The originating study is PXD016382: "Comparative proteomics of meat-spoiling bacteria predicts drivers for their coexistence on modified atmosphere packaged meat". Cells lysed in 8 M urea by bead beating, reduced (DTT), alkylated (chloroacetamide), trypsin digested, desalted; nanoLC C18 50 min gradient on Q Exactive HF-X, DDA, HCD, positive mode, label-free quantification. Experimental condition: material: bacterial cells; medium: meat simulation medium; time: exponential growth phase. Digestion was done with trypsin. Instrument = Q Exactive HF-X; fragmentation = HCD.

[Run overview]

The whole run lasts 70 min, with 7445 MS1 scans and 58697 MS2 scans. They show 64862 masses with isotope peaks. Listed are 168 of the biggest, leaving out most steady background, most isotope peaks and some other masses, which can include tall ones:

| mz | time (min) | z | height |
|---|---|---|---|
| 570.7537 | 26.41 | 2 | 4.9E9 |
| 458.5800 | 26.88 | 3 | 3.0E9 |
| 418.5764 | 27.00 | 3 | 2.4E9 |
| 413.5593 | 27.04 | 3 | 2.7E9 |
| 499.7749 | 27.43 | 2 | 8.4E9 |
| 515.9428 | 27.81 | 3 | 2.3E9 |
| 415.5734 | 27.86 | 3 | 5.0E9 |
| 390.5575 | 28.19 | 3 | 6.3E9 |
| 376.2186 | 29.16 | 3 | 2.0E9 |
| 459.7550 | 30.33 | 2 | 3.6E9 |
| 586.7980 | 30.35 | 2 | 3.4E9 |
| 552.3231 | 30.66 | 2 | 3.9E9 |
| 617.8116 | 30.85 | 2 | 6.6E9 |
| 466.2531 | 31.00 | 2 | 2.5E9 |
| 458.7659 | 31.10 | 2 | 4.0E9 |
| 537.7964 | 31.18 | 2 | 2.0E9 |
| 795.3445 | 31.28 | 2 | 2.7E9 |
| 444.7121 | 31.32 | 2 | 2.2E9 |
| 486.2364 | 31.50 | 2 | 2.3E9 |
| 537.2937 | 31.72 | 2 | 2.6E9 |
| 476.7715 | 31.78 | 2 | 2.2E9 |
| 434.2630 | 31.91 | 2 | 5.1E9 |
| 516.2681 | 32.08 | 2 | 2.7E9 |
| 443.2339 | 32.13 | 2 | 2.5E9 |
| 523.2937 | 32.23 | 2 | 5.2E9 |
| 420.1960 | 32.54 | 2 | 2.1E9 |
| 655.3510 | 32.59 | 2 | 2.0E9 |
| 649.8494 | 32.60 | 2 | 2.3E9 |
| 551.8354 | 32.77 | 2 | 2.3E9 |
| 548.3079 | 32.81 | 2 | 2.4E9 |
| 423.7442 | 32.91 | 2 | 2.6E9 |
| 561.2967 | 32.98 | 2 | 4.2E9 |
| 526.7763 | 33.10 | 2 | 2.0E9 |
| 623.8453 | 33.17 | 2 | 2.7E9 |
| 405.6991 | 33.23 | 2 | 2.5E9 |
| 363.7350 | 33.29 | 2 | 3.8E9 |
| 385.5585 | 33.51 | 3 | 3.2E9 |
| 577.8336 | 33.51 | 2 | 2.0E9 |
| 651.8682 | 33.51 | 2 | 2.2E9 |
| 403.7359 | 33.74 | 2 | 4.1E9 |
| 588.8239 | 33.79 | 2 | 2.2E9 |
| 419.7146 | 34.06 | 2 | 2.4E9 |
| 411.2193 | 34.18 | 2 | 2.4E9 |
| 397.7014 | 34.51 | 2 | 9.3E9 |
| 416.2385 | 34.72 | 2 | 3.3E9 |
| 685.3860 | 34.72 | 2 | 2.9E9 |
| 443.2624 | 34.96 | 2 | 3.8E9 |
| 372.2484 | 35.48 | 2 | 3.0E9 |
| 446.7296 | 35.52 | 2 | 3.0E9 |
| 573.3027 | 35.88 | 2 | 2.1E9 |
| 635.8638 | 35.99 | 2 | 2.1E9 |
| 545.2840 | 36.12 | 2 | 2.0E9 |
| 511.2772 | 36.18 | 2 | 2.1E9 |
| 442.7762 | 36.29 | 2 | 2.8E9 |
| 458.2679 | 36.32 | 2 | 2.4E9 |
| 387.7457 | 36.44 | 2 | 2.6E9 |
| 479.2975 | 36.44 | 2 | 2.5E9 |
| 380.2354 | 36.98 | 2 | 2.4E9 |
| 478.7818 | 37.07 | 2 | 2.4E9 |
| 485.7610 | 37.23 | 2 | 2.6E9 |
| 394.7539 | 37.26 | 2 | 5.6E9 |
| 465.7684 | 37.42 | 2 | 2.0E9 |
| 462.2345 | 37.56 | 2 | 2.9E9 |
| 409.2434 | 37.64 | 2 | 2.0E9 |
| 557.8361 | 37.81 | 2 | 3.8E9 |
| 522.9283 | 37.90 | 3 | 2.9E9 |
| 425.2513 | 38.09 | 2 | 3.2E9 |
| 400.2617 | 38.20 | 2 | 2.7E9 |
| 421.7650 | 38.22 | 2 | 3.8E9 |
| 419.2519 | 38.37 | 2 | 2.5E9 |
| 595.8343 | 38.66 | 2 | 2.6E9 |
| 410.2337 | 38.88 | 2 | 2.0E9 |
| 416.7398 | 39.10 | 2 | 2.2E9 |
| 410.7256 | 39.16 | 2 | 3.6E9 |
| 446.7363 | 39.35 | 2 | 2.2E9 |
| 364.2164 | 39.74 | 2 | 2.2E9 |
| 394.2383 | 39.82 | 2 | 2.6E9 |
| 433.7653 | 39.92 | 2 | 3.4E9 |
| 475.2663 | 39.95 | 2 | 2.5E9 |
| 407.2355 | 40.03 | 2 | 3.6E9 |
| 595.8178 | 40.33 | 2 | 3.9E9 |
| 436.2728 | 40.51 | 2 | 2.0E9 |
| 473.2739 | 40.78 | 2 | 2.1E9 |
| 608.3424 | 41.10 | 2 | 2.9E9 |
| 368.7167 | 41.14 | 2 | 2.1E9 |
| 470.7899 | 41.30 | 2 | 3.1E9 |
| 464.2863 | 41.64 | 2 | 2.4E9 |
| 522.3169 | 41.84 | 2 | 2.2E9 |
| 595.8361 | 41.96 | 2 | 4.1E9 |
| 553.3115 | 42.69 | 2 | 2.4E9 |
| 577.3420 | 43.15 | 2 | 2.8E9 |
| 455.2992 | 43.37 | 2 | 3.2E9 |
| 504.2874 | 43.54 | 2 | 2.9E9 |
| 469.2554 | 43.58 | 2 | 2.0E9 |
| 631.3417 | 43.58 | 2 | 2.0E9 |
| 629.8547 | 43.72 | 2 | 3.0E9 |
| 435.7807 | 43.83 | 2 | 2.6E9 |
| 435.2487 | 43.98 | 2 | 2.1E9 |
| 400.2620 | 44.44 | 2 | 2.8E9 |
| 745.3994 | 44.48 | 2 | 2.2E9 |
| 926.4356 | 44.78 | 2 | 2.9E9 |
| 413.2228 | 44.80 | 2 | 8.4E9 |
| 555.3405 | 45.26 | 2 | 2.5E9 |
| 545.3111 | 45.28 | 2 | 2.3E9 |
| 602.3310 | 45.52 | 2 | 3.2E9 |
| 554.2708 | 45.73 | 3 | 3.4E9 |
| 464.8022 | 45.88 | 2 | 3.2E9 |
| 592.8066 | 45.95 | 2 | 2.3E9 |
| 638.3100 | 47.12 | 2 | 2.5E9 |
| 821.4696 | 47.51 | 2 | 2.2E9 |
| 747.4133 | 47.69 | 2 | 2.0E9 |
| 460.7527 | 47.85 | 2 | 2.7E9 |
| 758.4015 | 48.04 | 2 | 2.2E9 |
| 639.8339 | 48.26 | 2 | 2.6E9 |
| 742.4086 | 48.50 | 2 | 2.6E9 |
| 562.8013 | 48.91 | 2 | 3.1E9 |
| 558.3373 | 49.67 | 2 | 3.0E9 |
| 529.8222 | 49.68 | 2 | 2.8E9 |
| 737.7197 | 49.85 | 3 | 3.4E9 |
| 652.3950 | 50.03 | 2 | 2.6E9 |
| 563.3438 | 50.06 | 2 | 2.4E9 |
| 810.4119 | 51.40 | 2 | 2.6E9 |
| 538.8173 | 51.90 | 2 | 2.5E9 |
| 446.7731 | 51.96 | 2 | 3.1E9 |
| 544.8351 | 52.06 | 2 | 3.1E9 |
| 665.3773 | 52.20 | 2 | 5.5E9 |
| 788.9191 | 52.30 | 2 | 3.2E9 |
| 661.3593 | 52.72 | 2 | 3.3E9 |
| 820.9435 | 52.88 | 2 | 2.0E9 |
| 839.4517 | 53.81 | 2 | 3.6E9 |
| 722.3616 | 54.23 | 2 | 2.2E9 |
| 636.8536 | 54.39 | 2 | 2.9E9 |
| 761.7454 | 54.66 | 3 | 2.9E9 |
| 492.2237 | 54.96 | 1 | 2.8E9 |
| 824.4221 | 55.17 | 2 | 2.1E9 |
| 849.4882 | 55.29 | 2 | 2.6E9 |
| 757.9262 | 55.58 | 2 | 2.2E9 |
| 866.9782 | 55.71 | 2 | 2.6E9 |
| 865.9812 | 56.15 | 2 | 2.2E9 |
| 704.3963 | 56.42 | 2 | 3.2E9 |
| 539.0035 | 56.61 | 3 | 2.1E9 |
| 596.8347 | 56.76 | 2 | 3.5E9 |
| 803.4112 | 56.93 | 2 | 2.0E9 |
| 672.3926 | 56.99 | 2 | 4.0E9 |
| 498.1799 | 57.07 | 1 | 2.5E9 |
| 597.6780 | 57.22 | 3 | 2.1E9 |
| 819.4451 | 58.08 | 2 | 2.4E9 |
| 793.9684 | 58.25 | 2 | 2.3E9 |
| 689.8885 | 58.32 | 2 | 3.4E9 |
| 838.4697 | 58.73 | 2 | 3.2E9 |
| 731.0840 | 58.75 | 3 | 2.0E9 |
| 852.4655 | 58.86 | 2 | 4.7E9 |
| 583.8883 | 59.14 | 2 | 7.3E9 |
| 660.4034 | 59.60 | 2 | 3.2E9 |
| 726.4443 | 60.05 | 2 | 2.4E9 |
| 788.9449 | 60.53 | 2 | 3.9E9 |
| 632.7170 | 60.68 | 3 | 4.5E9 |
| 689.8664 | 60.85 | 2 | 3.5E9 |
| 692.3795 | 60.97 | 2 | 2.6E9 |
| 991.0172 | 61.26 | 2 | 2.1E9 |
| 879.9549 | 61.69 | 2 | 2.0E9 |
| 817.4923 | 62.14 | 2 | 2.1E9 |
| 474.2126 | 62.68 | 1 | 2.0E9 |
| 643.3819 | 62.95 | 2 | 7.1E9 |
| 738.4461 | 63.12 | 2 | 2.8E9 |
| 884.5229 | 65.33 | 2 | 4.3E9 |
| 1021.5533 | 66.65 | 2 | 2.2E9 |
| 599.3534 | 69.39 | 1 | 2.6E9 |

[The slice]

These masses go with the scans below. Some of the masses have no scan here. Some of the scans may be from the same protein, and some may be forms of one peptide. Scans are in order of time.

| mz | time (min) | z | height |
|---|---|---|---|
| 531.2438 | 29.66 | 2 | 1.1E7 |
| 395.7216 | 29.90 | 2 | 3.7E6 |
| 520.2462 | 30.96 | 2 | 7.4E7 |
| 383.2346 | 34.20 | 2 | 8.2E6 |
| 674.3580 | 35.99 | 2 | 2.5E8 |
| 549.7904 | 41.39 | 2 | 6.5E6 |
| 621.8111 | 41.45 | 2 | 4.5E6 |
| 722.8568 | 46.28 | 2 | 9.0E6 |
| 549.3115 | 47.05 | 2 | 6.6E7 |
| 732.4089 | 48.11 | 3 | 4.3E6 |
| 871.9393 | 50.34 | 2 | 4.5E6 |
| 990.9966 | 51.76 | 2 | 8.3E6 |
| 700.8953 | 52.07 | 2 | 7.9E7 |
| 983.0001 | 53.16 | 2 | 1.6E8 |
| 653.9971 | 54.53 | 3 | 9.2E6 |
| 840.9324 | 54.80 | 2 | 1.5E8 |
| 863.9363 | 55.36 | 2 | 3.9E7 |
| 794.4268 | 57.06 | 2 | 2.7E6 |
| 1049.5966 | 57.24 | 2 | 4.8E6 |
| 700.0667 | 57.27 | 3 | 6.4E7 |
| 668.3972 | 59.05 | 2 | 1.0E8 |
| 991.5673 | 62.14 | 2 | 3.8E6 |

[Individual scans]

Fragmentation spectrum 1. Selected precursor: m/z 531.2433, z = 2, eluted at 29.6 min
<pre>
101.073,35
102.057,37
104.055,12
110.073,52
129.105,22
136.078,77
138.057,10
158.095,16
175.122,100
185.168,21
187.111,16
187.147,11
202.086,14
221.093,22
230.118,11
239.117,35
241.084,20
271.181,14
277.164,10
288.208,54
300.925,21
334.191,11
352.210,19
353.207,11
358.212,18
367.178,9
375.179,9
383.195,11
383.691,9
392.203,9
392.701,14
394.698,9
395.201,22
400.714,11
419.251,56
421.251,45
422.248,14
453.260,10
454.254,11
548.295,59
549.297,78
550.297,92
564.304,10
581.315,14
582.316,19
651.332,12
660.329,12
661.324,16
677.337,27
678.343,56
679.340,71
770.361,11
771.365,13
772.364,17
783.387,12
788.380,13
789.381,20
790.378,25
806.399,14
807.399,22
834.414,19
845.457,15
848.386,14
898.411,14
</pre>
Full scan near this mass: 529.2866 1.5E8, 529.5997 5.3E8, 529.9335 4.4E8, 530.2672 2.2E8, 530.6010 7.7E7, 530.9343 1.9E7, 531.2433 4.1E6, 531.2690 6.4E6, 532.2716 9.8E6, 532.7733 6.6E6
Best match: YGADLM(ox)TM(ox)K
Confidence: probable, 90%
From: Proline--tRNA ligase (proS, A0A1D2LKE3)
Identified fragments:
136.078: Y immonium
395.201: y3
221.093: b2
898.411: y8
104.055: M immonium

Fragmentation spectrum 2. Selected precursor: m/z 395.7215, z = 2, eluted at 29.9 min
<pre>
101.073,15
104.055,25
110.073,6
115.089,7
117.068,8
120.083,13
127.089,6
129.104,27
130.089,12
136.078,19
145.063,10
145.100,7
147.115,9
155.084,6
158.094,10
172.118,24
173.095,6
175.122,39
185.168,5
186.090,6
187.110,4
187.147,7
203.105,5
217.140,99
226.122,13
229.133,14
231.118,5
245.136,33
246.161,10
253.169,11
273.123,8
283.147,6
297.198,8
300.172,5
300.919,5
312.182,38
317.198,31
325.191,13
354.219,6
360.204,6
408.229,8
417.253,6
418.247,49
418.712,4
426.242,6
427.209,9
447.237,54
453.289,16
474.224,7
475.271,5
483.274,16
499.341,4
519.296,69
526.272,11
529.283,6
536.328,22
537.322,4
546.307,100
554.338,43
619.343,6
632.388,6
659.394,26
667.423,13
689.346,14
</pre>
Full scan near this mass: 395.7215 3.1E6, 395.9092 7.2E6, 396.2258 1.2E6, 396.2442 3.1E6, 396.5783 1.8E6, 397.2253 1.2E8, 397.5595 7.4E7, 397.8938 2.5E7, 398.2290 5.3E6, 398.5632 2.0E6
Best match: MLVSANR
Confidence: confident, 98%
From: Uncharacterized protein (CNY62_01320, A0A1D2LTS1)
Identified fragments:
546.307: y5
217.140: a2
447.237: y4
175.122: y1
245.136: b2
659.394: y6
104.055: M immonium
158.094: y1-NH3
273.123: internal-SAN
529.283: y5-NH3
360.204: y3
Probable co-eluting peptide: KPGAVTITTAAR, charge 3, m/z 395.91; its peaks: y2 246.161, y3 317.198, b4 354.219, y4 418.247, b5 453.289, y5 519.296, b6 554.338, b7 667.423

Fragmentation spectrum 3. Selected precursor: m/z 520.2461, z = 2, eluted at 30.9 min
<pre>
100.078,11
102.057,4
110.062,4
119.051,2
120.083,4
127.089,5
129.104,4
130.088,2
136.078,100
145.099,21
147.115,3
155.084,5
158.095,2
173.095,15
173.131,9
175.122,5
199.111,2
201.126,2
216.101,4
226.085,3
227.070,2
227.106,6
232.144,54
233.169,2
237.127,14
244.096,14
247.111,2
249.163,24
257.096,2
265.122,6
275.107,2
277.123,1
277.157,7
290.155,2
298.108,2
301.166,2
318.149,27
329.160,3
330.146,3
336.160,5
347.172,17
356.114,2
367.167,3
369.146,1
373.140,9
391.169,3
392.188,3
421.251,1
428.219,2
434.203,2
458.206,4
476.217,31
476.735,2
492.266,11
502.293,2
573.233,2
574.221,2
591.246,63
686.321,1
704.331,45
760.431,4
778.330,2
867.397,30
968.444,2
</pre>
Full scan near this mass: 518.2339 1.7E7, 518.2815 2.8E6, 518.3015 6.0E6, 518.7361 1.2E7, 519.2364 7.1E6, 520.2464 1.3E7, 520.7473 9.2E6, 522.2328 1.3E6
Best match: ATYLDEN(deam)GR
Confidence: confident, 99%
From: Proline--tRNA ligase (proS, A0A1D2LKE3)
Identified fragments:
136.078: Y immonium
591.246: y5
232.144: y2
704.331: y6
476.217: y4
867.397: y7
318.149: b3-H2O
249.163: internal-YL-CO
145.099: a2
347.172: y3
173.095: b2
237.127: internal-TY-CO
277.157: internal-YL
265.122: internal-TY
155.084: b2-H2O
175.122: y1
336.160: b3
102.057: E immonium
458.206: y4-H2O
392.188: internal-YLD
329.160: y3-H2O
330.146: y3-NH3
247.111: internal-TY-H2O
158.095: y1-NH3
574.221: y5-NH3
968.444: y8
434.203: y7++
573.233: y5-H2O
686.321: y6-H2O

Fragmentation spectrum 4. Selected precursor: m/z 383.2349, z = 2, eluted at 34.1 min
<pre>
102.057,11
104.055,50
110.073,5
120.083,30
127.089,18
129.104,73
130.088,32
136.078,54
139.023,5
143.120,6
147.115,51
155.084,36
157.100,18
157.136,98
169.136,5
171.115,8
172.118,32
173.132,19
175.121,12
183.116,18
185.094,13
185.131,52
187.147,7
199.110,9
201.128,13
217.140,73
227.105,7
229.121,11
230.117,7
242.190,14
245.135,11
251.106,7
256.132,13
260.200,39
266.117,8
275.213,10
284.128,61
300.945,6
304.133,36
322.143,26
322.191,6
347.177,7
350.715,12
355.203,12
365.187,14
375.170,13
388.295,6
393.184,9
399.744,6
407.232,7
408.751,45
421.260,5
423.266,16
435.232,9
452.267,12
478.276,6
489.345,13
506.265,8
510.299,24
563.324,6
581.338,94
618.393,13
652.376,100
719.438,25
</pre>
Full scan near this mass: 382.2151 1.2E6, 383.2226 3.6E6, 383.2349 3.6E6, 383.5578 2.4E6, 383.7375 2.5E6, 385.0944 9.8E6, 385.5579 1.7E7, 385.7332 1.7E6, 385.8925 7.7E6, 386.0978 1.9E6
Best match: LAASYLK
Confidence: confident, 99%
From: Uncharacterized protein (CNY62_01320, A0A1D2LTS1)
Identified fragments:
652.376: y6
157.136: a2
581.338: y5
129.104: y1-H2O
136.078: Y immonium
185.131: b2
147.115: y1
260.200: y2
304.133: internal-ASY-H2O
130.088: y1-NH3
322.143: internal-ASY
510.299: y4
423.266: y3
242.190: y2-H2O
435.232: internal-ASYL
393.184: internal-AASY
506.265: b5
230.117: internal-AAS
478.276: a5
563.324: y5-H2O
Probable co-eluting peptide: MLSPTETLKK, charge 3, m/z 383.22; its peaks: b2 245.135, y2 275.213, y3 388.295, y4 489.345, y5 618.393, y6 719.438

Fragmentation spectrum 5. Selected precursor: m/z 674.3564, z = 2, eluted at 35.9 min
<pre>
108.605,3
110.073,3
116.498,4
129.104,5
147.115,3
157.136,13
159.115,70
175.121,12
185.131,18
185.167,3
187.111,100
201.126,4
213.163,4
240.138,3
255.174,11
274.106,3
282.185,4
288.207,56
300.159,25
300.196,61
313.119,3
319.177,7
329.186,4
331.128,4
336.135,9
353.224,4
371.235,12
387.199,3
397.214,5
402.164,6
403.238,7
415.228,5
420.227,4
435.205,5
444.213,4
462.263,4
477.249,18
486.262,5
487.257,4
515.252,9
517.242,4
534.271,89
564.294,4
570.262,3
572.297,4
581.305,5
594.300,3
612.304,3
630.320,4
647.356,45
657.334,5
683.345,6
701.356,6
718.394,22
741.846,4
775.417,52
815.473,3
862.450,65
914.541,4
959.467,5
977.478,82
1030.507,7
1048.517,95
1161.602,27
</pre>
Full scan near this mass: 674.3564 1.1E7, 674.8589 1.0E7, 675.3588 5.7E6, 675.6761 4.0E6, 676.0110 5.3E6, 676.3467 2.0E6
Best match: SVIADSGAIGGTGSR
Confidence: confident, 99%
From: Proline--tRNA ligase (proS, A0A1D2LKE3)
Identified fragments:
187.111: b2
1048.517: y12
534.271: y6
977.478: y11
159.115: a2
862.450: y10
300.196: b3
775.417: y9
647.356: y7
1161.602: y13
300.159: internal-IAD
718.394: y8
185.131: internal-IA
477.249: y5
157.136: internal-IA-CO
371.235: b4
175.121: y1
319.177: y3
1030.507: y12-H2O
701.356: b8
683.345: b8-H2O
581.305: y13++
486.262: b5
959.467: y11-H2O
331.128: internal-ADSG
572.297: y13-H2O++
517.242: y6-NH3
420.227: y4
282.185: b3-H2O
630.320: b7
329.186: internal-SGAI
353.224: b4-H2O
213.163: internal-VI
274.106: internal-ADS
185.167: internal-VI-CO
612.304: b7-H2O

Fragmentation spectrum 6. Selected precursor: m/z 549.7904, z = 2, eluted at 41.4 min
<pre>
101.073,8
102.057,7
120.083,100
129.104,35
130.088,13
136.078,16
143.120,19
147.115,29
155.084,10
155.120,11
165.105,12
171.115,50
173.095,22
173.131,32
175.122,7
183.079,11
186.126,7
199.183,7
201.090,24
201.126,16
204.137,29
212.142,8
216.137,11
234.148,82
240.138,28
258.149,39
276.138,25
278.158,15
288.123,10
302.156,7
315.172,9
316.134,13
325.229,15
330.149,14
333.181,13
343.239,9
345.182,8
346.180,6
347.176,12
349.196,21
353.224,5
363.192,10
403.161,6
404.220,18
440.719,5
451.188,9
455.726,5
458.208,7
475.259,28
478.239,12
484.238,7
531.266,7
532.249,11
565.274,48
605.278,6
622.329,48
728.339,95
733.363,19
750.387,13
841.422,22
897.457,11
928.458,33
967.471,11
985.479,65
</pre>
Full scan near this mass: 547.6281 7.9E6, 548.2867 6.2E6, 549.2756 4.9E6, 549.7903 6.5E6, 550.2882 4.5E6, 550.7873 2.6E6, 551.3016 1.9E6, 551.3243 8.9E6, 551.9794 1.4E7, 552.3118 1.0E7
Best match: LGSLYSEAMK
Confidence: probable, 90%
From: Proline--tRNA ligase (proS, A0A1D2LKE3)
Identified fragments:
728.339: y6
985.479: y9
171.115: b2
565.274: y5
258.149: b3
129.104: y1-H2O
928.458: y8
173.131: internal-SL-CO
147.115: y1
240.138: b3-H2O
841.422: y7
349.196: y3
143.120: a2
201.126: internal-SL
136.078: Y immonium
278.158: y2
130.088: y1-NH3
478.239: y4
967.471: y9-H2O
288.123: internal-SEA
451.188: internal-YSEA
102.057: E immonium
484.238: y9-H2O++
455.726: y8-H2O++
353.224: b4-H2O
Probable co-eluting peptide: EAFQFAAEGK, charge 2, m/z 549.28; its peaks: b2 201.090, y2 204.137, y3 333.181, y4 404.220, y5 475.259, y6 622.329, y7 750.387, y8 897.457

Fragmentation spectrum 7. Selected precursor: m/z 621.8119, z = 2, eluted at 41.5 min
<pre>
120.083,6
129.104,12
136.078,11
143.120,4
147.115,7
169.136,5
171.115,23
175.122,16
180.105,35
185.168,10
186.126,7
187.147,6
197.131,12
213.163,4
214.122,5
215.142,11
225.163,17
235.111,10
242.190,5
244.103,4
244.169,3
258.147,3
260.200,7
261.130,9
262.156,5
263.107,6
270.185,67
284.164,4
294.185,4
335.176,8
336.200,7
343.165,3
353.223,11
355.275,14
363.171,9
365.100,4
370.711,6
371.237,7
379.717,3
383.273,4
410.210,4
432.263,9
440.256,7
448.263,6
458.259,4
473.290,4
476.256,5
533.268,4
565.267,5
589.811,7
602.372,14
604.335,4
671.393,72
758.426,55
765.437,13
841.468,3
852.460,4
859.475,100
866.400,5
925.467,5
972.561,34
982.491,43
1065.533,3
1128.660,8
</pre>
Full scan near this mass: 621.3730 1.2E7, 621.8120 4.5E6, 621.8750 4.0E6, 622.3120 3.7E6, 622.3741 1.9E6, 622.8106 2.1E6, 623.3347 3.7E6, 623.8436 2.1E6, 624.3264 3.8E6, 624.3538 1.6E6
Best match: IM(ox)GC(cam)YGLGISR
Confidence: confident, 99%
From: Proline--tRNA ligase (proS, A0A1D2LKE3)
Identified fragments:
982.491: y9
175.122: y1
602.372: y6
765.437: y7
197.131: b2-CH4SO
136.078: Y immonium
432.263: y4
261.130: b2
589.811: precursor-CH4SO++
925.467: y8
262.156: y2
565.267: y10++
533.268: y10-CH4SO++
1065.533: y10-CH4SO

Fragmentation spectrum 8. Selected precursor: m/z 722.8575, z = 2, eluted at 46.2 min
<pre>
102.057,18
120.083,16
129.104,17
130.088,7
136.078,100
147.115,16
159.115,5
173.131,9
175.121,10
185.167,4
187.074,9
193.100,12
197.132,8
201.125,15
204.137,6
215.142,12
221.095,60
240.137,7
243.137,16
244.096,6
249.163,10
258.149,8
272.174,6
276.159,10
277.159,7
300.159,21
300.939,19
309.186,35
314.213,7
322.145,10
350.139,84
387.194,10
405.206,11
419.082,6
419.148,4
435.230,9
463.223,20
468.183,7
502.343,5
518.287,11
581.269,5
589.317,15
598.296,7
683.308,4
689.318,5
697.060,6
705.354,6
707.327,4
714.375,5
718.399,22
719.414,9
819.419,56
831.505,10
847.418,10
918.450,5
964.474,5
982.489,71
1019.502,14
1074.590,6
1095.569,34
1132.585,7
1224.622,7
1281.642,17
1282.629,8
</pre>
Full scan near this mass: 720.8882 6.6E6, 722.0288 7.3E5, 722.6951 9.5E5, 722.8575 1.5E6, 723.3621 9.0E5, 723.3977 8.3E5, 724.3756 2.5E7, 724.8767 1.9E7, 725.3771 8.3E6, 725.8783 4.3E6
Best match: YGELYTEALEEK
Confidence: confident, 99%
From: Anaerobic ribonucleoside-triphosphate reductase-activating protein (nrdG, A0A1D2LJR9)
Identified fragments:
136.078: Y immonium
350.139: b3
982.489: y8
221.095: b2
819.419: y7
1095.569: y9
300.159: internal-GEL
463.223: b4
102.057: E immonium
1281.642: y11
129.104: y1-H2O
243.137: internal-EL
147.115: y1
589.317: y5
215.142: internal-EL-CO
193.100: a2
518.287: y4
405.206: y3
387.194: y3-H2O
249.163: internal-LY-CO
322.145: a3
276.159: y2
435.230: a4
187.074: internal-GE
258.149: y2-H2O
1224.622: y10
277.159: internal-LY
130.088: y1-NH3
964.474: y8-H2O

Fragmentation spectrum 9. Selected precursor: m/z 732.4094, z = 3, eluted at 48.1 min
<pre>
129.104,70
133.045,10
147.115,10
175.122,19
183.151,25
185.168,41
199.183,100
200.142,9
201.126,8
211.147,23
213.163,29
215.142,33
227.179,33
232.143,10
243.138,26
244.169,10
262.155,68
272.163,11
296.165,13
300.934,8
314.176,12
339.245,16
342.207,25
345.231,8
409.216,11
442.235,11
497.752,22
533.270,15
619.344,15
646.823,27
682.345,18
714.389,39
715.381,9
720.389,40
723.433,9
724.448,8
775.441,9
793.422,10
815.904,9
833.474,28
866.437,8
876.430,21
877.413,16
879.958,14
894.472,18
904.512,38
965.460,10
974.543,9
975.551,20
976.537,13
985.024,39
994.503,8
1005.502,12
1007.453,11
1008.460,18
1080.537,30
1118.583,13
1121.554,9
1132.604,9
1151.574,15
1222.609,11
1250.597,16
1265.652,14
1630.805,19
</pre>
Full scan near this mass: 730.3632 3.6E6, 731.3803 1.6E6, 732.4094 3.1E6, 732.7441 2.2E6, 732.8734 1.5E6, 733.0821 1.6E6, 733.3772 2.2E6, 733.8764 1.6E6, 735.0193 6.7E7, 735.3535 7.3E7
Best match: LIPIKPADEDQAALTTEIEK
Confidence: probable, 90%
From: Proline--tRNA ligase (proS, A0A1D2LKE3)
Identified fragments:
199.183: a2
129.104: y1-H2O
720.389: y6
985.024: y18++
904.512: y8
227.179: b2
833.474: y7
975.551: y9
1630.805: y15
339.245: internal-PIK
619.344: y5
879.958: y16++
147.115: y1
815.904: y15++

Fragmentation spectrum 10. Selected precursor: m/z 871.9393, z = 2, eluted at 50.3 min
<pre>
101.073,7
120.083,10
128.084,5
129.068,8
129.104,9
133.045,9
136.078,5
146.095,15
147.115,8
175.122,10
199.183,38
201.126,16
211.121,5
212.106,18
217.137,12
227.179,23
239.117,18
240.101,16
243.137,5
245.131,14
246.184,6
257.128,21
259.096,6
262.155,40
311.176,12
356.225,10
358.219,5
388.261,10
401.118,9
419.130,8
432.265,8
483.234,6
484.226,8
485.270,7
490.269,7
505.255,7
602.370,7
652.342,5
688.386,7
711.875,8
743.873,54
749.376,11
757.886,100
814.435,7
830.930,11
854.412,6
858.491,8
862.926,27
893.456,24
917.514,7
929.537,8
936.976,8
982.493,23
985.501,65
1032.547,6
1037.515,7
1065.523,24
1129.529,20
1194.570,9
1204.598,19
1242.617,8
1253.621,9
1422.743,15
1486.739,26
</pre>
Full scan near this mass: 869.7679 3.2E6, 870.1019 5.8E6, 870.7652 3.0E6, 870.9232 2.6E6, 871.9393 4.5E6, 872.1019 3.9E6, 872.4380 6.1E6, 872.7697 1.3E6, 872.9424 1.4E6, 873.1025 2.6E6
Relative to scan 7, this peptide measures about 500.25 Da heavier. The peaks in common include scan 7's y1, y2, y4, y6 and y9.
Best match: QQPFIM(ox)GC(cam)YGLGISR
Confidence: confident, 99%
From: Proline--tRNA ligase (proS, A0A1D2LKE3)
Identified fragments:
743.873: y13++
262.155: y2
862.926: precursor-H2O++
1486.739: y13
1065.523: y10-CH4SO
982.493: y9
257.128: b2
1129.529: y10
239.117: b2-H2O
240.101: b2-NH3
1422.743: y13-CH4SO
245.131: y2-NH3
175.122: y1
120.083: F immonium
133.045: C(cam) immonium
484.226: b4-NH3
1242.617: y11
711.875: y13-CH4SO++
432.265: y4
505.255: internal-PFIM(ox)
101.073: a1
602.370: y6
136.078: Y immonium
358.219: internal-PFI

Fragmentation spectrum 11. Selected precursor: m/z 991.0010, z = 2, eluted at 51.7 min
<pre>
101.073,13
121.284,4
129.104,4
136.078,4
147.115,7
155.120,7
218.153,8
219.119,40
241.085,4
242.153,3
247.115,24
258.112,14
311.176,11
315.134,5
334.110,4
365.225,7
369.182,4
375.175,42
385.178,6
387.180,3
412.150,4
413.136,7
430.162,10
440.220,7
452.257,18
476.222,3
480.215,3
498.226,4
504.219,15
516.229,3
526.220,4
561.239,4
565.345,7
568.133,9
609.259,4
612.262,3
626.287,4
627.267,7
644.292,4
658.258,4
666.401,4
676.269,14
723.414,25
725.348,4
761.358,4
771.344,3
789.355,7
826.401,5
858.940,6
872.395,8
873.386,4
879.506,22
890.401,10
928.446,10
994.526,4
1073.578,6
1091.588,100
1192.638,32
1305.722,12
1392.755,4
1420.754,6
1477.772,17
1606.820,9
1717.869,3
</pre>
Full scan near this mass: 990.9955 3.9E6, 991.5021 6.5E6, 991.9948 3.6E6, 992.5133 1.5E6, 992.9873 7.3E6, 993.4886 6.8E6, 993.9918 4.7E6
Best match: M(ox)VQEGDLTPDGVGTLSFAK
Confidence: confident, 99%
From: Proline--tRNA ligase (proS, A0A1D2LKE3)
Identified fragments:
1091.588: y11
375.175: b3
219.119: a2
1192.638: y12
723.414: y7
247.115: b2
879.506: y9
452.257: y4
1477.772: y15
504.219: b4
258.112: internal-QE
676.269: b6
101.073: Q immonium
1305.722: y13
311.176: b3-CH4SO
430.162: internal-QEGD
890.401: b8
1606.820: y16
872.395: b8-H2O
218.153: y2
565.345: y5
789.355: b7
440.220: b4-CH4SO
147.115: y1
365.225: y3
858.940: y17-H2O++
1420.754: y14
1073.578: y11-H2O
315.134: internal-QEG
826.401: b8-CH4SO
873.386: b8-NH3
761.358: a7
994.526: y10
561.239: b5
658.258: b6-H2O
129.104: y1-H2O
369.182: internal-PDGV
476.222: a4
771.344: b7-H2O

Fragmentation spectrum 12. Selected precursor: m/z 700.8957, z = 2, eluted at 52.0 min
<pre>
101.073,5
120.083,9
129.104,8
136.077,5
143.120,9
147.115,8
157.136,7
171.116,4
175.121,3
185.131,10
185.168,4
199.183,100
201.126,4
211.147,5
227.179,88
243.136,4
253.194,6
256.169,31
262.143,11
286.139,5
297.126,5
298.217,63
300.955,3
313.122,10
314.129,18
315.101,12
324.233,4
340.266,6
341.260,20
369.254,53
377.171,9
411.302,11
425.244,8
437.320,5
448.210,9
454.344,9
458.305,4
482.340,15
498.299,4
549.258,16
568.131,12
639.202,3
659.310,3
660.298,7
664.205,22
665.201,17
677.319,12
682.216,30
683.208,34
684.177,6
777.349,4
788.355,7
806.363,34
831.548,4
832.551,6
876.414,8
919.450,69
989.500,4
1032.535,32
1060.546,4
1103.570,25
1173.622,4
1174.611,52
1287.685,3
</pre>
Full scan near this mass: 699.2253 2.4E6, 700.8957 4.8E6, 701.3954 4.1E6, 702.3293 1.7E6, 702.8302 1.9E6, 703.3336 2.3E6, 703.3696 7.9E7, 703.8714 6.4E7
Best match: LLAAIIEQTADDK
Confidence: confident, 99%
From: Proline--tRNA ligase (proS, A0A1D2LKE3)
Identified fragments:
199.183: a2
227.179: b2
919.450: y8
298.217: b3
369.254: b4
1174.611: y11
806.363: y7
1032.535: y9
256.169: internal-LAA
1103.570: y10
341.260: a4
549.258: y5
482.340: b5
677.319: y6
262.143: y2
185.131: internal-LA
448.210: y4
377.171: y3
454.344: a5
129.104: y1-H2O
147.115: y1
788.355: y7-H2O
660.298: y6-NH3
157.136: internal-LA-CO
101.073: Q immonium
243.136: internal-IE
1287.685: y12
659.310: y6-H2O
Probable co-eluting peptide: LILAIVQDQDSGK, charge 2, m/z 700.40; its peaks: b3 340.266, b4 411.302, y7 777.349, y8 876.414, y9 989.500, y10 1060.546, y11 1173.622

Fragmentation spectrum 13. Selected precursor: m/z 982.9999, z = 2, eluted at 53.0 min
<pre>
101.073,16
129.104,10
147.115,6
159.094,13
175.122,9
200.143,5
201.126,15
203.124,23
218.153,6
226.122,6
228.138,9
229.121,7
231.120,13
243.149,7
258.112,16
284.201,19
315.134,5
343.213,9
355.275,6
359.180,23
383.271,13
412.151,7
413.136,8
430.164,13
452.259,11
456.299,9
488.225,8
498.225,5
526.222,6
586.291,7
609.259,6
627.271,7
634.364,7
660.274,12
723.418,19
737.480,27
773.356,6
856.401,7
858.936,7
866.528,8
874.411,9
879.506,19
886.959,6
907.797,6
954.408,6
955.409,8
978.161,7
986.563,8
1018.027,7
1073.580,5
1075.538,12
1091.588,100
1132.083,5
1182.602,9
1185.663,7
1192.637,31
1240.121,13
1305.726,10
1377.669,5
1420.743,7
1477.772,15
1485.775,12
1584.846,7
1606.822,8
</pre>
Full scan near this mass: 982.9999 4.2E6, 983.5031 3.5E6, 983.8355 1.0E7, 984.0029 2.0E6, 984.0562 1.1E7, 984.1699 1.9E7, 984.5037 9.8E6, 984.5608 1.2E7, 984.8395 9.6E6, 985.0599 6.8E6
Relative to scan 11, the neutral mass is about 16.00 Da lighter. Shared peaks include scan 11's y7, y9, y11, y12, y13, y14, y15 and y16. Shifted by that mass: that scan's b2 to 231.120, b3 to 359.180, b4 to 488.225, b6 to 660.274, b7 to 773.356.
Best match: MVQEGDLTPDGVGTLSFAK
Confidence: confident, 99%
From: Proline--tRNA ligase (proS, A0A1D2LKE3)
Identified fragments:
1091.588: y11
1192.637: y12
203.124: a2
359.180: b3
879.506: y9
723.418: y7
101.073: Q immonium
258.112: internal-QE
1477.772: y15
201.126: y2-NH3
231.120: b2
430.164: internal-QEGD
660.274: b6
452.259: y4
129.104: y1-H2O
1305.726: y13
874.411: b8
228.138: internal-VQ
488.225: b4
1606.822: y16
858.936: y17-H2O++
856.401: b8-H2O
1420.743: y14
147.115: y1
218.153: y2
773.356: b7
315.134: internal-QEG
200.143: y2-H2O
1073.580: y11-H2O
Probable co-eluting peptide: DINKDTIDYVENFDGSEKEPAILPAR, charge 3, m/z 983.84; its peaks: y1 175.122, b2 229.121, y3 343.213, y4 456.299, b5 586.291, y7 737.480, y8 866.528

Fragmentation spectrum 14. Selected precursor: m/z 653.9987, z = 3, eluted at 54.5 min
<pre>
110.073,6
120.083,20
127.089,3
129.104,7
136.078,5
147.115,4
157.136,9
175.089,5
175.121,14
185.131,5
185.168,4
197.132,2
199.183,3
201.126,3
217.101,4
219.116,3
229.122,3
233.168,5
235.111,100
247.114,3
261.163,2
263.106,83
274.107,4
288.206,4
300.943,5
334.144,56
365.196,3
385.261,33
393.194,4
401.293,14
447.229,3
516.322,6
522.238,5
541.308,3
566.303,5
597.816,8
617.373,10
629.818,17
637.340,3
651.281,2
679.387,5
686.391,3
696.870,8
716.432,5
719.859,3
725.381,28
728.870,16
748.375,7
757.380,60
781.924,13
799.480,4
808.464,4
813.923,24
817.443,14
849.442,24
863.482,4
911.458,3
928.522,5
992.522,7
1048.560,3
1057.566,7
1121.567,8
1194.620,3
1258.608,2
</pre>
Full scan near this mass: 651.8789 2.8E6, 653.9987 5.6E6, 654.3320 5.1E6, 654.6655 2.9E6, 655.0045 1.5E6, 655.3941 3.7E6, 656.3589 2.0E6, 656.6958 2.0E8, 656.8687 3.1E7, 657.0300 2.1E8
Best match: DFALGPTHEEM(ox)VTDLLR
Confidence: confident, 99%
From: Proline--tRNA ligase (proS, A0A1D2LKE3)
Identified fragments:
235.111: a2
263.106: b2
757.380: y13++
334.144: b3
725.381: y13-CH4SO++
813.923: y14++
849.442: y15++
120.083: F immonium
629.818: y10++
728.870: y12++
401.293: y3
175.121: y1
817.443: y15-CH4SO++
781.924: y14-CH4SO++
617.373: y5
157.136: internal-AL-CO
597.816: y10-CH4SO++
1121.567: y9
696.870: y12-CH4SO++
992.522: y8
748.375: y13-H2O++
1057.566: y9-CH4SO
110.073: H immonium
516.322: y4
928.522: y8-CH4SO
185.131: internal-AL
393.194: internal-GPTH
288.206: y2
799.480: y7-CH4SO
863.482: y7
447.229: b4
219.116: internal-FA
247.114: internal-M(ox)V
229.122: internal-DL
1194.620: y10-CH4SO
201.126: internal-VT
719.859: y12-H2O++

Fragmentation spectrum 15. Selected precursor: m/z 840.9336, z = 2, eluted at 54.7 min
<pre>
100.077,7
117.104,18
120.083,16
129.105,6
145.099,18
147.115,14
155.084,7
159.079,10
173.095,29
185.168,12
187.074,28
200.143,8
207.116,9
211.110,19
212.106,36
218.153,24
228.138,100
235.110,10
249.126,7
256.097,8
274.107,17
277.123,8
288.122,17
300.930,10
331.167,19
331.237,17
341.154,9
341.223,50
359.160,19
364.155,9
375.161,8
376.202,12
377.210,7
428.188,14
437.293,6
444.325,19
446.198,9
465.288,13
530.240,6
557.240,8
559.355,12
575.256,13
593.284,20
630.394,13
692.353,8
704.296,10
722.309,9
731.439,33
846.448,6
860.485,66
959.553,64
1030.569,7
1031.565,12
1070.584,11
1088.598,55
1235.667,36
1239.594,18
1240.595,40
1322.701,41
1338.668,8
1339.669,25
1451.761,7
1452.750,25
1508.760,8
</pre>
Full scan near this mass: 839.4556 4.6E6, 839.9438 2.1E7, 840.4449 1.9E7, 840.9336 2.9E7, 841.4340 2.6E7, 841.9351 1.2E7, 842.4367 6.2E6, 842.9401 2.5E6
Best match: ATGESFEVETADLLAK
Confidence: confident, 99%
From: Proline--tRNA ligase (proS, A0A1D2LKE3)
Identified fragments:
860.485: y8
959.553: y9
1088.598: y10
1322.701: y12
212.106: b3-H2O
1235.667: y11
731.439: y7
173.095: b2
187.074: internal-GE
218.153: y2
444.325: y4
331.167: a4
359.160: b4
145.099: a2
288.122: internal-TGE
274.107: internal-GES
331.237: y3
120.083: F immonium
428.188: b5-H2O
147.115: y1
575.256: b6-H2O
630.394: y6
559.355: y5
1070.584: y10-H2O
235.110: internal-SF
159.079: internal-TG
704.296: b7-H2O
207.116: internal-SF-CO
341.154: b4-H2O
722.309: b7
364.155: internal-ESF
446.198: b5
277.123: internal-FE
200.143: y2-H2O
1508.760: y14
256.097: internal-GES-H2O
249.126: internal-FE-CO
155.084: b2-H2O
129.105: y1-H2O

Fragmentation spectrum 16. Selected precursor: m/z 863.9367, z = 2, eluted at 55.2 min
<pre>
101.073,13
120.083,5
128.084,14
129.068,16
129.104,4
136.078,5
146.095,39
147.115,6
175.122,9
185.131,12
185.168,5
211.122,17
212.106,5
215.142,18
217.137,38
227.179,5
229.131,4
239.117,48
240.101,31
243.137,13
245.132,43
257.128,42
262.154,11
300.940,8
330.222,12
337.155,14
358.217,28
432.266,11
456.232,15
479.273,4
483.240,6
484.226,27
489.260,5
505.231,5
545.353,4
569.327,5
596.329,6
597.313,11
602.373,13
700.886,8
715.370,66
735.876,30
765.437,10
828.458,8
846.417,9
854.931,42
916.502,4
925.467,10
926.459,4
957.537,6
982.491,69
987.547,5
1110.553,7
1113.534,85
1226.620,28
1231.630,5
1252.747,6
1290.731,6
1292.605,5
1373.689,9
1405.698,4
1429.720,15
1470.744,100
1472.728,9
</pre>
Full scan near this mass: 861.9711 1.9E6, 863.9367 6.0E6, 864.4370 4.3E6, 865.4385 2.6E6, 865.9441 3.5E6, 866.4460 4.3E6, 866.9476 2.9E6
Compared with scan 10, the neutral mass is about 16.01 Da lighter. The peaks in common include that scan's b2, y1, y2, y4, y6 and y9. Moved by the same mass, divided by the ion's charge: scan 10's y10 to 1113.534, y11 to 1226.620, y13 to 1470.744, y13++ to 735.876.
Best match: QQPFIMGC(cam)YGLGISR
Confidence: confident, 99%
From: Proline--tRNA ligase (proS, A0A1D2LKE3)
Identified fragments:
1470.744: y13
1113.534: y10
982.491: y9
239.117: b2-H2O
245.132: internal-PF
257.128: b2
854.931: precursor-H2O++
217.137: internal-PF-CO
240.101: b2-NH3
735.876: y13++
1226.620: y11
358.217: y3-NH3
484.226: b4-NH3
337.155: b3-NH3
602.373: y6
101.073: a1
432.266: y4
262.154: y2
597.313: b5-NH3
765.437: y7
925.467: y8
175.122: y1
1373.689: y12
483.240: b4-H2O
596.329: b5-H2O
120.083: F immonium
489.260: internal-PFIM
136.078: Y immonium
545.353: y5
229.131: a2

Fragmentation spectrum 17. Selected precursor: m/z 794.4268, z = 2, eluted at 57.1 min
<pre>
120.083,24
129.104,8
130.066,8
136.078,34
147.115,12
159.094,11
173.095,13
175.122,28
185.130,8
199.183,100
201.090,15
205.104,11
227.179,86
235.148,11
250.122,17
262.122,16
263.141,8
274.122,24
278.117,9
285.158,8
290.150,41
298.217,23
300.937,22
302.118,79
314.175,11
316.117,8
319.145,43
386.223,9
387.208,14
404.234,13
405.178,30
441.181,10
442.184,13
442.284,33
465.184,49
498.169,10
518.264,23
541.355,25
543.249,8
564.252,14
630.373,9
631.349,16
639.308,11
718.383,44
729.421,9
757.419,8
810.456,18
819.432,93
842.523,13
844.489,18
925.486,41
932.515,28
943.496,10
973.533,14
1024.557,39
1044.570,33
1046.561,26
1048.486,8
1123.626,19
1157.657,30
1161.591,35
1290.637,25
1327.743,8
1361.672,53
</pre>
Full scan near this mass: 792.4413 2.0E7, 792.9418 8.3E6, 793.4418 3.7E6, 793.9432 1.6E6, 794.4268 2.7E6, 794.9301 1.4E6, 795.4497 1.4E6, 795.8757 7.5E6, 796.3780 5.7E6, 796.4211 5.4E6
Best match: LLAEN(deam)NLTSLIDDR
Confidence: confident, 98%
From: Proline--tRNA ligase (proS, A0A1D2LKE3)
Identified fragments:
199.183: a2
819.432: y7
227.179: b2
1361.672: y12
718.383: y6
290.150: y2
1161.591: y10
405.178: y3
175.122: y1
932.515: y8
1046.561: y9
1290.637: y11
298.217: b3
518.264: y4
631.349: y5
201.090: internal-AE
173.095: internal-AE-CO
639.308: b6-NH3
314.175: internal-LAE
185.130: internal-LA
316.117: internal-AEN(deam)

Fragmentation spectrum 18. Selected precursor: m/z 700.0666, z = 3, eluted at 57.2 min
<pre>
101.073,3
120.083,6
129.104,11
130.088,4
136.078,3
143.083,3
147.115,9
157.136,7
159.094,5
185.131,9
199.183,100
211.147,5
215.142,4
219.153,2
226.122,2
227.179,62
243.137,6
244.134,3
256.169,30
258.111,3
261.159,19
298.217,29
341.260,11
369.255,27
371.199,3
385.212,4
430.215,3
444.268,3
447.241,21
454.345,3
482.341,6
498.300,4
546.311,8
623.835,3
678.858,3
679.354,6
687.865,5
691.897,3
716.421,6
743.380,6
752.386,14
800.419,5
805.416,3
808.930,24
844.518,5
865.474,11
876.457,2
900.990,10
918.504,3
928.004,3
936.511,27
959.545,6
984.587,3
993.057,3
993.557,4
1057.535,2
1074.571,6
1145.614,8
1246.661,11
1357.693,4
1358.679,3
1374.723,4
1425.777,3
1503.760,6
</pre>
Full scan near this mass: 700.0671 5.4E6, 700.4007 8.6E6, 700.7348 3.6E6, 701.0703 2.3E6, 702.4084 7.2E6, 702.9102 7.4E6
Compared with scan 12, the neutral mass is about 697.40 Da heavier. Recurring here: that scan's b2, b3, b4, b5 and y1. Moved by the same mass: that scan's y2 to 959.545 (y8 here), y3 to 1074.571 (y9 here), y4 to 1145.614 (y10 here), y5 to 1246.661 (y11 here), y6 to 1374.723 (y12 here).
Best match: LLAAIIEQTADDKGLVWNK
Confidence: confident, 99%
From: Proline--tRNA ligase (proS, A0A1D2LKE3)
Identified fragments:
199.183: a2
227.179: b2
256.169: internal-LAA
298.217: b3
369.255: b4
936.511: y17++
808.930: y14++
447.241: y3
261.159: y2
752.386: y13++
129.104: y1-H2O
1246.661: y11
865.474: y15++
341.260: a4
900.990: y16++
185.131: internal-LA
147.115: y1
1145.614: y10
546.311: y4
157.136: internal-LA-CO
679.354: y12-NH3++
716.421: y6
482.341: b5
243.137: internal-IE
1074.571: y9
1503.760: y13
743.380: y13-H2O++
959.545: y8
844.518: y7
159.094: W immonium
800.419: y14-NH3++
687.865: y12++
1374.723: y12
1357.693: y12-NH3
215.142: internal-IE-CO
993.557: y18++ isotope
130.088: y1-NH3
454.345: a5
928.004: y17-NH3++
371.199: internal-IEQ
244.134: y2-NH3
993.057: y18++
430.215: y3-NH3
101.073: Q immonium
623.835: y11++
678.858: y12-H2O++
691.897: b13++
258.111: internal-EQ
143.083: internal-AA

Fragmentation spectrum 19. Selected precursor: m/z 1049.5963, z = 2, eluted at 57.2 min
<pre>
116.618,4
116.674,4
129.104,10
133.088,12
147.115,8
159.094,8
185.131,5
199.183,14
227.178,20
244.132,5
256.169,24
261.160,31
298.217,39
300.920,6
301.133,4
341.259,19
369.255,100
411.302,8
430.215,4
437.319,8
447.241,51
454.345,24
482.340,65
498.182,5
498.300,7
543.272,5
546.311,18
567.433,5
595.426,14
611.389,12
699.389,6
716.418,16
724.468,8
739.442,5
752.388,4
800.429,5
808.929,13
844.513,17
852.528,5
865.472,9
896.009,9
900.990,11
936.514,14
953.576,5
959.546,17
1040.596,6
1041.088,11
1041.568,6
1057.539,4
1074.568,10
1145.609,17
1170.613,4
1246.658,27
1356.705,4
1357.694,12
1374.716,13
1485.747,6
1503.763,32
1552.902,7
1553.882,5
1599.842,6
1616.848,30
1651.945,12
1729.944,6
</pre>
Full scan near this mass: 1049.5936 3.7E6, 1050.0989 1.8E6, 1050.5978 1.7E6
Same neutral mass as scan 18, at another charge and at about the same time. The peaks in common include that scan's y11, y12, y13, y13++, y14++, y15++, y16++ and y17++.
Best match: LLAAIIEQTADDKGLVWNK
Confidence: confident, 99%
From: Proline--tRNA ligase (proS, A0A1D2LKE3)
Identified fragments:
369.255: b4
482.340: b5
447.241: y3
298.217: b3
1503.763: y13
261.160: y2
1616.848: y14
1246.658: y11
256.169: internal-LAA
454.345: a5
227.178: b2
341.259: a4
546.311: y4
959.546: y8
1145.609: y10
844.513: y7
716.418: y6
936.514: y17++
595.426: b6
199.183: a2
1374.716: y12
808.929: y14++
1651.945: b16
1357.694: y12-NH3
1041.088: precursor-NH3++
900.990: y16++
129.104: y1-H2O
1074.568: y9
865.472: y15++
159.094: W immonium
147.115: y1
724.468: b7
1485.747: y13-H2O
1040.596: precursor-H2O++
699.389: y6-NH3
1729.944: y15
567.433: a6
244.132: y2-NH3
852.528: b8
953.576: b9
185.131: internal-LA
430.215: y3-NH3
1356.705: y12-H2O
752.388: y13++
1057.539: y9-NH3
301.133: internal-WN

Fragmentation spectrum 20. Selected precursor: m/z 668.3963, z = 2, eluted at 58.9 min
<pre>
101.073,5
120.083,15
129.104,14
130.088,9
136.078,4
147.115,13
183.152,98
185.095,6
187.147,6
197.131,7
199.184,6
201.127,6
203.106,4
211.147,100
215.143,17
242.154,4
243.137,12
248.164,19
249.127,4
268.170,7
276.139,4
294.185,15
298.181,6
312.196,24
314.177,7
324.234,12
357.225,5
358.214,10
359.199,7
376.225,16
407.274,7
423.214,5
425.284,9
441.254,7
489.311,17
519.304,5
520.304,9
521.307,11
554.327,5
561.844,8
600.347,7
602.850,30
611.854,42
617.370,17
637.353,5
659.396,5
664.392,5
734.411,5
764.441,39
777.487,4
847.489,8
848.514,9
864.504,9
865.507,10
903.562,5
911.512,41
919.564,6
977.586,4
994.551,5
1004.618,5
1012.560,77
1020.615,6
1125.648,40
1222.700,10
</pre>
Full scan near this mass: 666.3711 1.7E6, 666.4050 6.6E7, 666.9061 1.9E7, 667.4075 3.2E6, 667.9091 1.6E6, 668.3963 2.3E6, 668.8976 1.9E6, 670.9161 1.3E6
Best match: LPLTFFQIQTK
Confidence: confident, 99%
From: Proline--tRNA ligase (proS, A0A1D2LKE3)
Identified fragments:
211.147: b2
183.152: a2
1012.560: y8
611.854: y10++
911.512: y7
1125.648: y9
764.441: y6
602.850: y10-H2O++
312.196: internal-PLT
248.164: y2
215.143: internal-LT
617.370: y5
489.311: y4
376.225: y3
120.083: F immonium
294.185: internal-PLT-H2O
129.104: y1-H2O
147.115: y1
324.234: b3
1222.700: y10
358.214: y3-H2O
425.284: b4
130.088: y1-NH3
847.489: b7
197.131: internal-LT-H2O
359.199: y3-NH3
600.347: y5-NH3
407.274: b4-H2O
187.147: internal-LT-CO
659.396: precursor-H2O++
554.327: y9-H2O++
994.551: y8-H2O
101.073: Q immonium
242.154: internal-QI
249.127: internal-TF
276.139: internal-FQ

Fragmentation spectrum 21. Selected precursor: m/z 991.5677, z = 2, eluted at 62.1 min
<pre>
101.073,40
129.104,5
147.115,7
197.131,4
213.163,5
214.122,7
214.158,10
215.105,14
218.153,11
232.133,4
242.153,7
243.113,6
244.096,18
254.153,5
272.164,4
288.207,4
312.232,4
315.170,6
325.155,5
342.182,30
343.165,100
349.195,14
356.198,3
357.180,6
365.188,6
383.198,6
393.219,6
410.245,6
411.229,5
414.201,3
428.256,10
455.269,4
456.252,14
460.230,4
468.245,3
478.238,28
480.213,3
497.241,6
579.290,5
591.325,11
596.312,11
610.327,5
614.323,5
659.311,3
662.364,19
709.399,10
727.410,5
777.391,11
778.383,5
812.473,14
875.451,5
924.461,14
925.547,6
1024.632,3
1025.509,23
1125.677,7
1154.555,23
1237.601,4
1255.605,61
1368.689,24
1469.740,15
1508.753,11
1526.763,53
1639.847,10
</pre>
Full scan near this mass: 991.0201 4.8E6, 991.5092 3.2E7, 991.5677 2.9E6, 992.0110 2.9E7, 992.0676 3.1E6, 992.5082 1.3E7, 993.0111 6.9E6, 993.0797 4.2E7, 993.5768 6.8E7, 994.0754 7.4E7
Best match: LVVMGEEVTVIPAQIDLR
Confidence: probable, 90%
From: Uncharacterized protein (CNY62_01320, A0A1D2LTS1)
Identified fragments:
101.073: Q immonium
812.473: y7
1125.677: y10
213.163: b2
288.207: y2
312.232: b3
1024.632: y9
Probable co-eluting peptide: VNQIGTLTETFDAIEMAK, charge 2, m/z 991.01; its peaks: y1 147.115, b2 214.122, y2 218.153, b3 342.182, y3 349.195, b4 455.269, y4 478.238, y5 591.325, y6 662.364, y7 777.391, y8 924.461, y9 1025.509, y10 1154.555, y11 1255.605, y12 1368.689, y13 1469.740, y14 1526.763, y15 1639.847

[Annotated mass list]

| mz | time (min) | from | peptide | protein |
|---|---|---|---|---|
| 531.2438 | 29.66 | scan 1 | YGADLM(ox)TM(ox)K | proS |
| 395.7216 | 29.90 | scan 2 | MLVSANR | Uncharacterized protein (A0A1D2LTS1) |
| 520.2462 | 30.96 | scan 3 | ATYLDEN(deam)GR | proS |
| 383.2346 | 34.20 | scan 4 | LAASYLK | Uncharacterized protein (A0A1D2LTS1) |
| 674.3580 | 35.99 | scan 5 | SVIADSGAIGGTGSR | proS |
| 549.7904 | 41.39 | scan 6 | LGSLYSEAMK | proS |
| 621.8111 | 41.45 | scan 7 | IM(ox)GC(cam)YGLGISR | proS |
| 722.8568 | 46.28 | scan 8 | YGELYTEALEEK | nrdG |
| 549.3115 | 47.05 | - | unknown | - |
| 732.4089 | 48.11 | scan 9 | LIPIKPADEDQAALTTEIEK | proS |
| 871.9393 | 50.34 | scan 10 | QQPFIM(ox)GC(cam)YGLGISR | proS |
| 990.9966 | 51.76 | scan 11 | M(ox)VQEGDLTPDGVGTLSFAK | proS |
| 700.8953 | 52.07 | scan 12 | LLAAIIEQTADDK | proS |
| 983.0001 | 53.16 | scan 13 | MVQEGDLTPDGVGTLSFAK | proS |
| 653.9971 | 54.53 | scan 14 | DFALGPTHEEM(ox)VTDLLR | proS |
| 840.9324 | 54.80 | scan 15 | ATGESFEVETADLLAK | proS |
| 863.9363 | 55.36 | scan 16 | QQPFIMGC(cam)YGLGISR | proS |
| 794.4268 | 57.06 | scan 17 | LLAEN(deam)NLTSLIDDR | proS |
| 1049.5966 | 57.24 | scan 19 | LLAAIIEQTADDKGLVWNK | proS |
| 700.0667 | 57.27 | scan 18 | LLAAIIEQTADDKGLVWNK | proS |
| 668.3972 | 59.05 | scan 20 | LPLTFFQIQTK | proS |
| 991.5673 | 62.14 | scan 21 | LVVMGEEVTVIPAQIDLR | Uncharacterized protein (A0A1D2LTS1) |

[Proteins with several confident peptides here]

- Scans 1, 3, 5, 6, 7, 9, 10, 11, 12, 13, 14, 15, 16, 17, 18, 19 and 20: 14 peptides of Proline--tRNA ligase (proS, A0A1D2LKE3). These scans cover residues 89-97, 103-119, 128-138, 194-208, 386-404, 414-466, 475-508 and 545-560 of its 566 residues.
- Scans 2, 4 and 21: 3 peptides of Uncharacterized protein (CNY62_01320, A0A1D2LTS1). These scans cover residues 12-18, 64-70 and 176-193 of its 286 residues.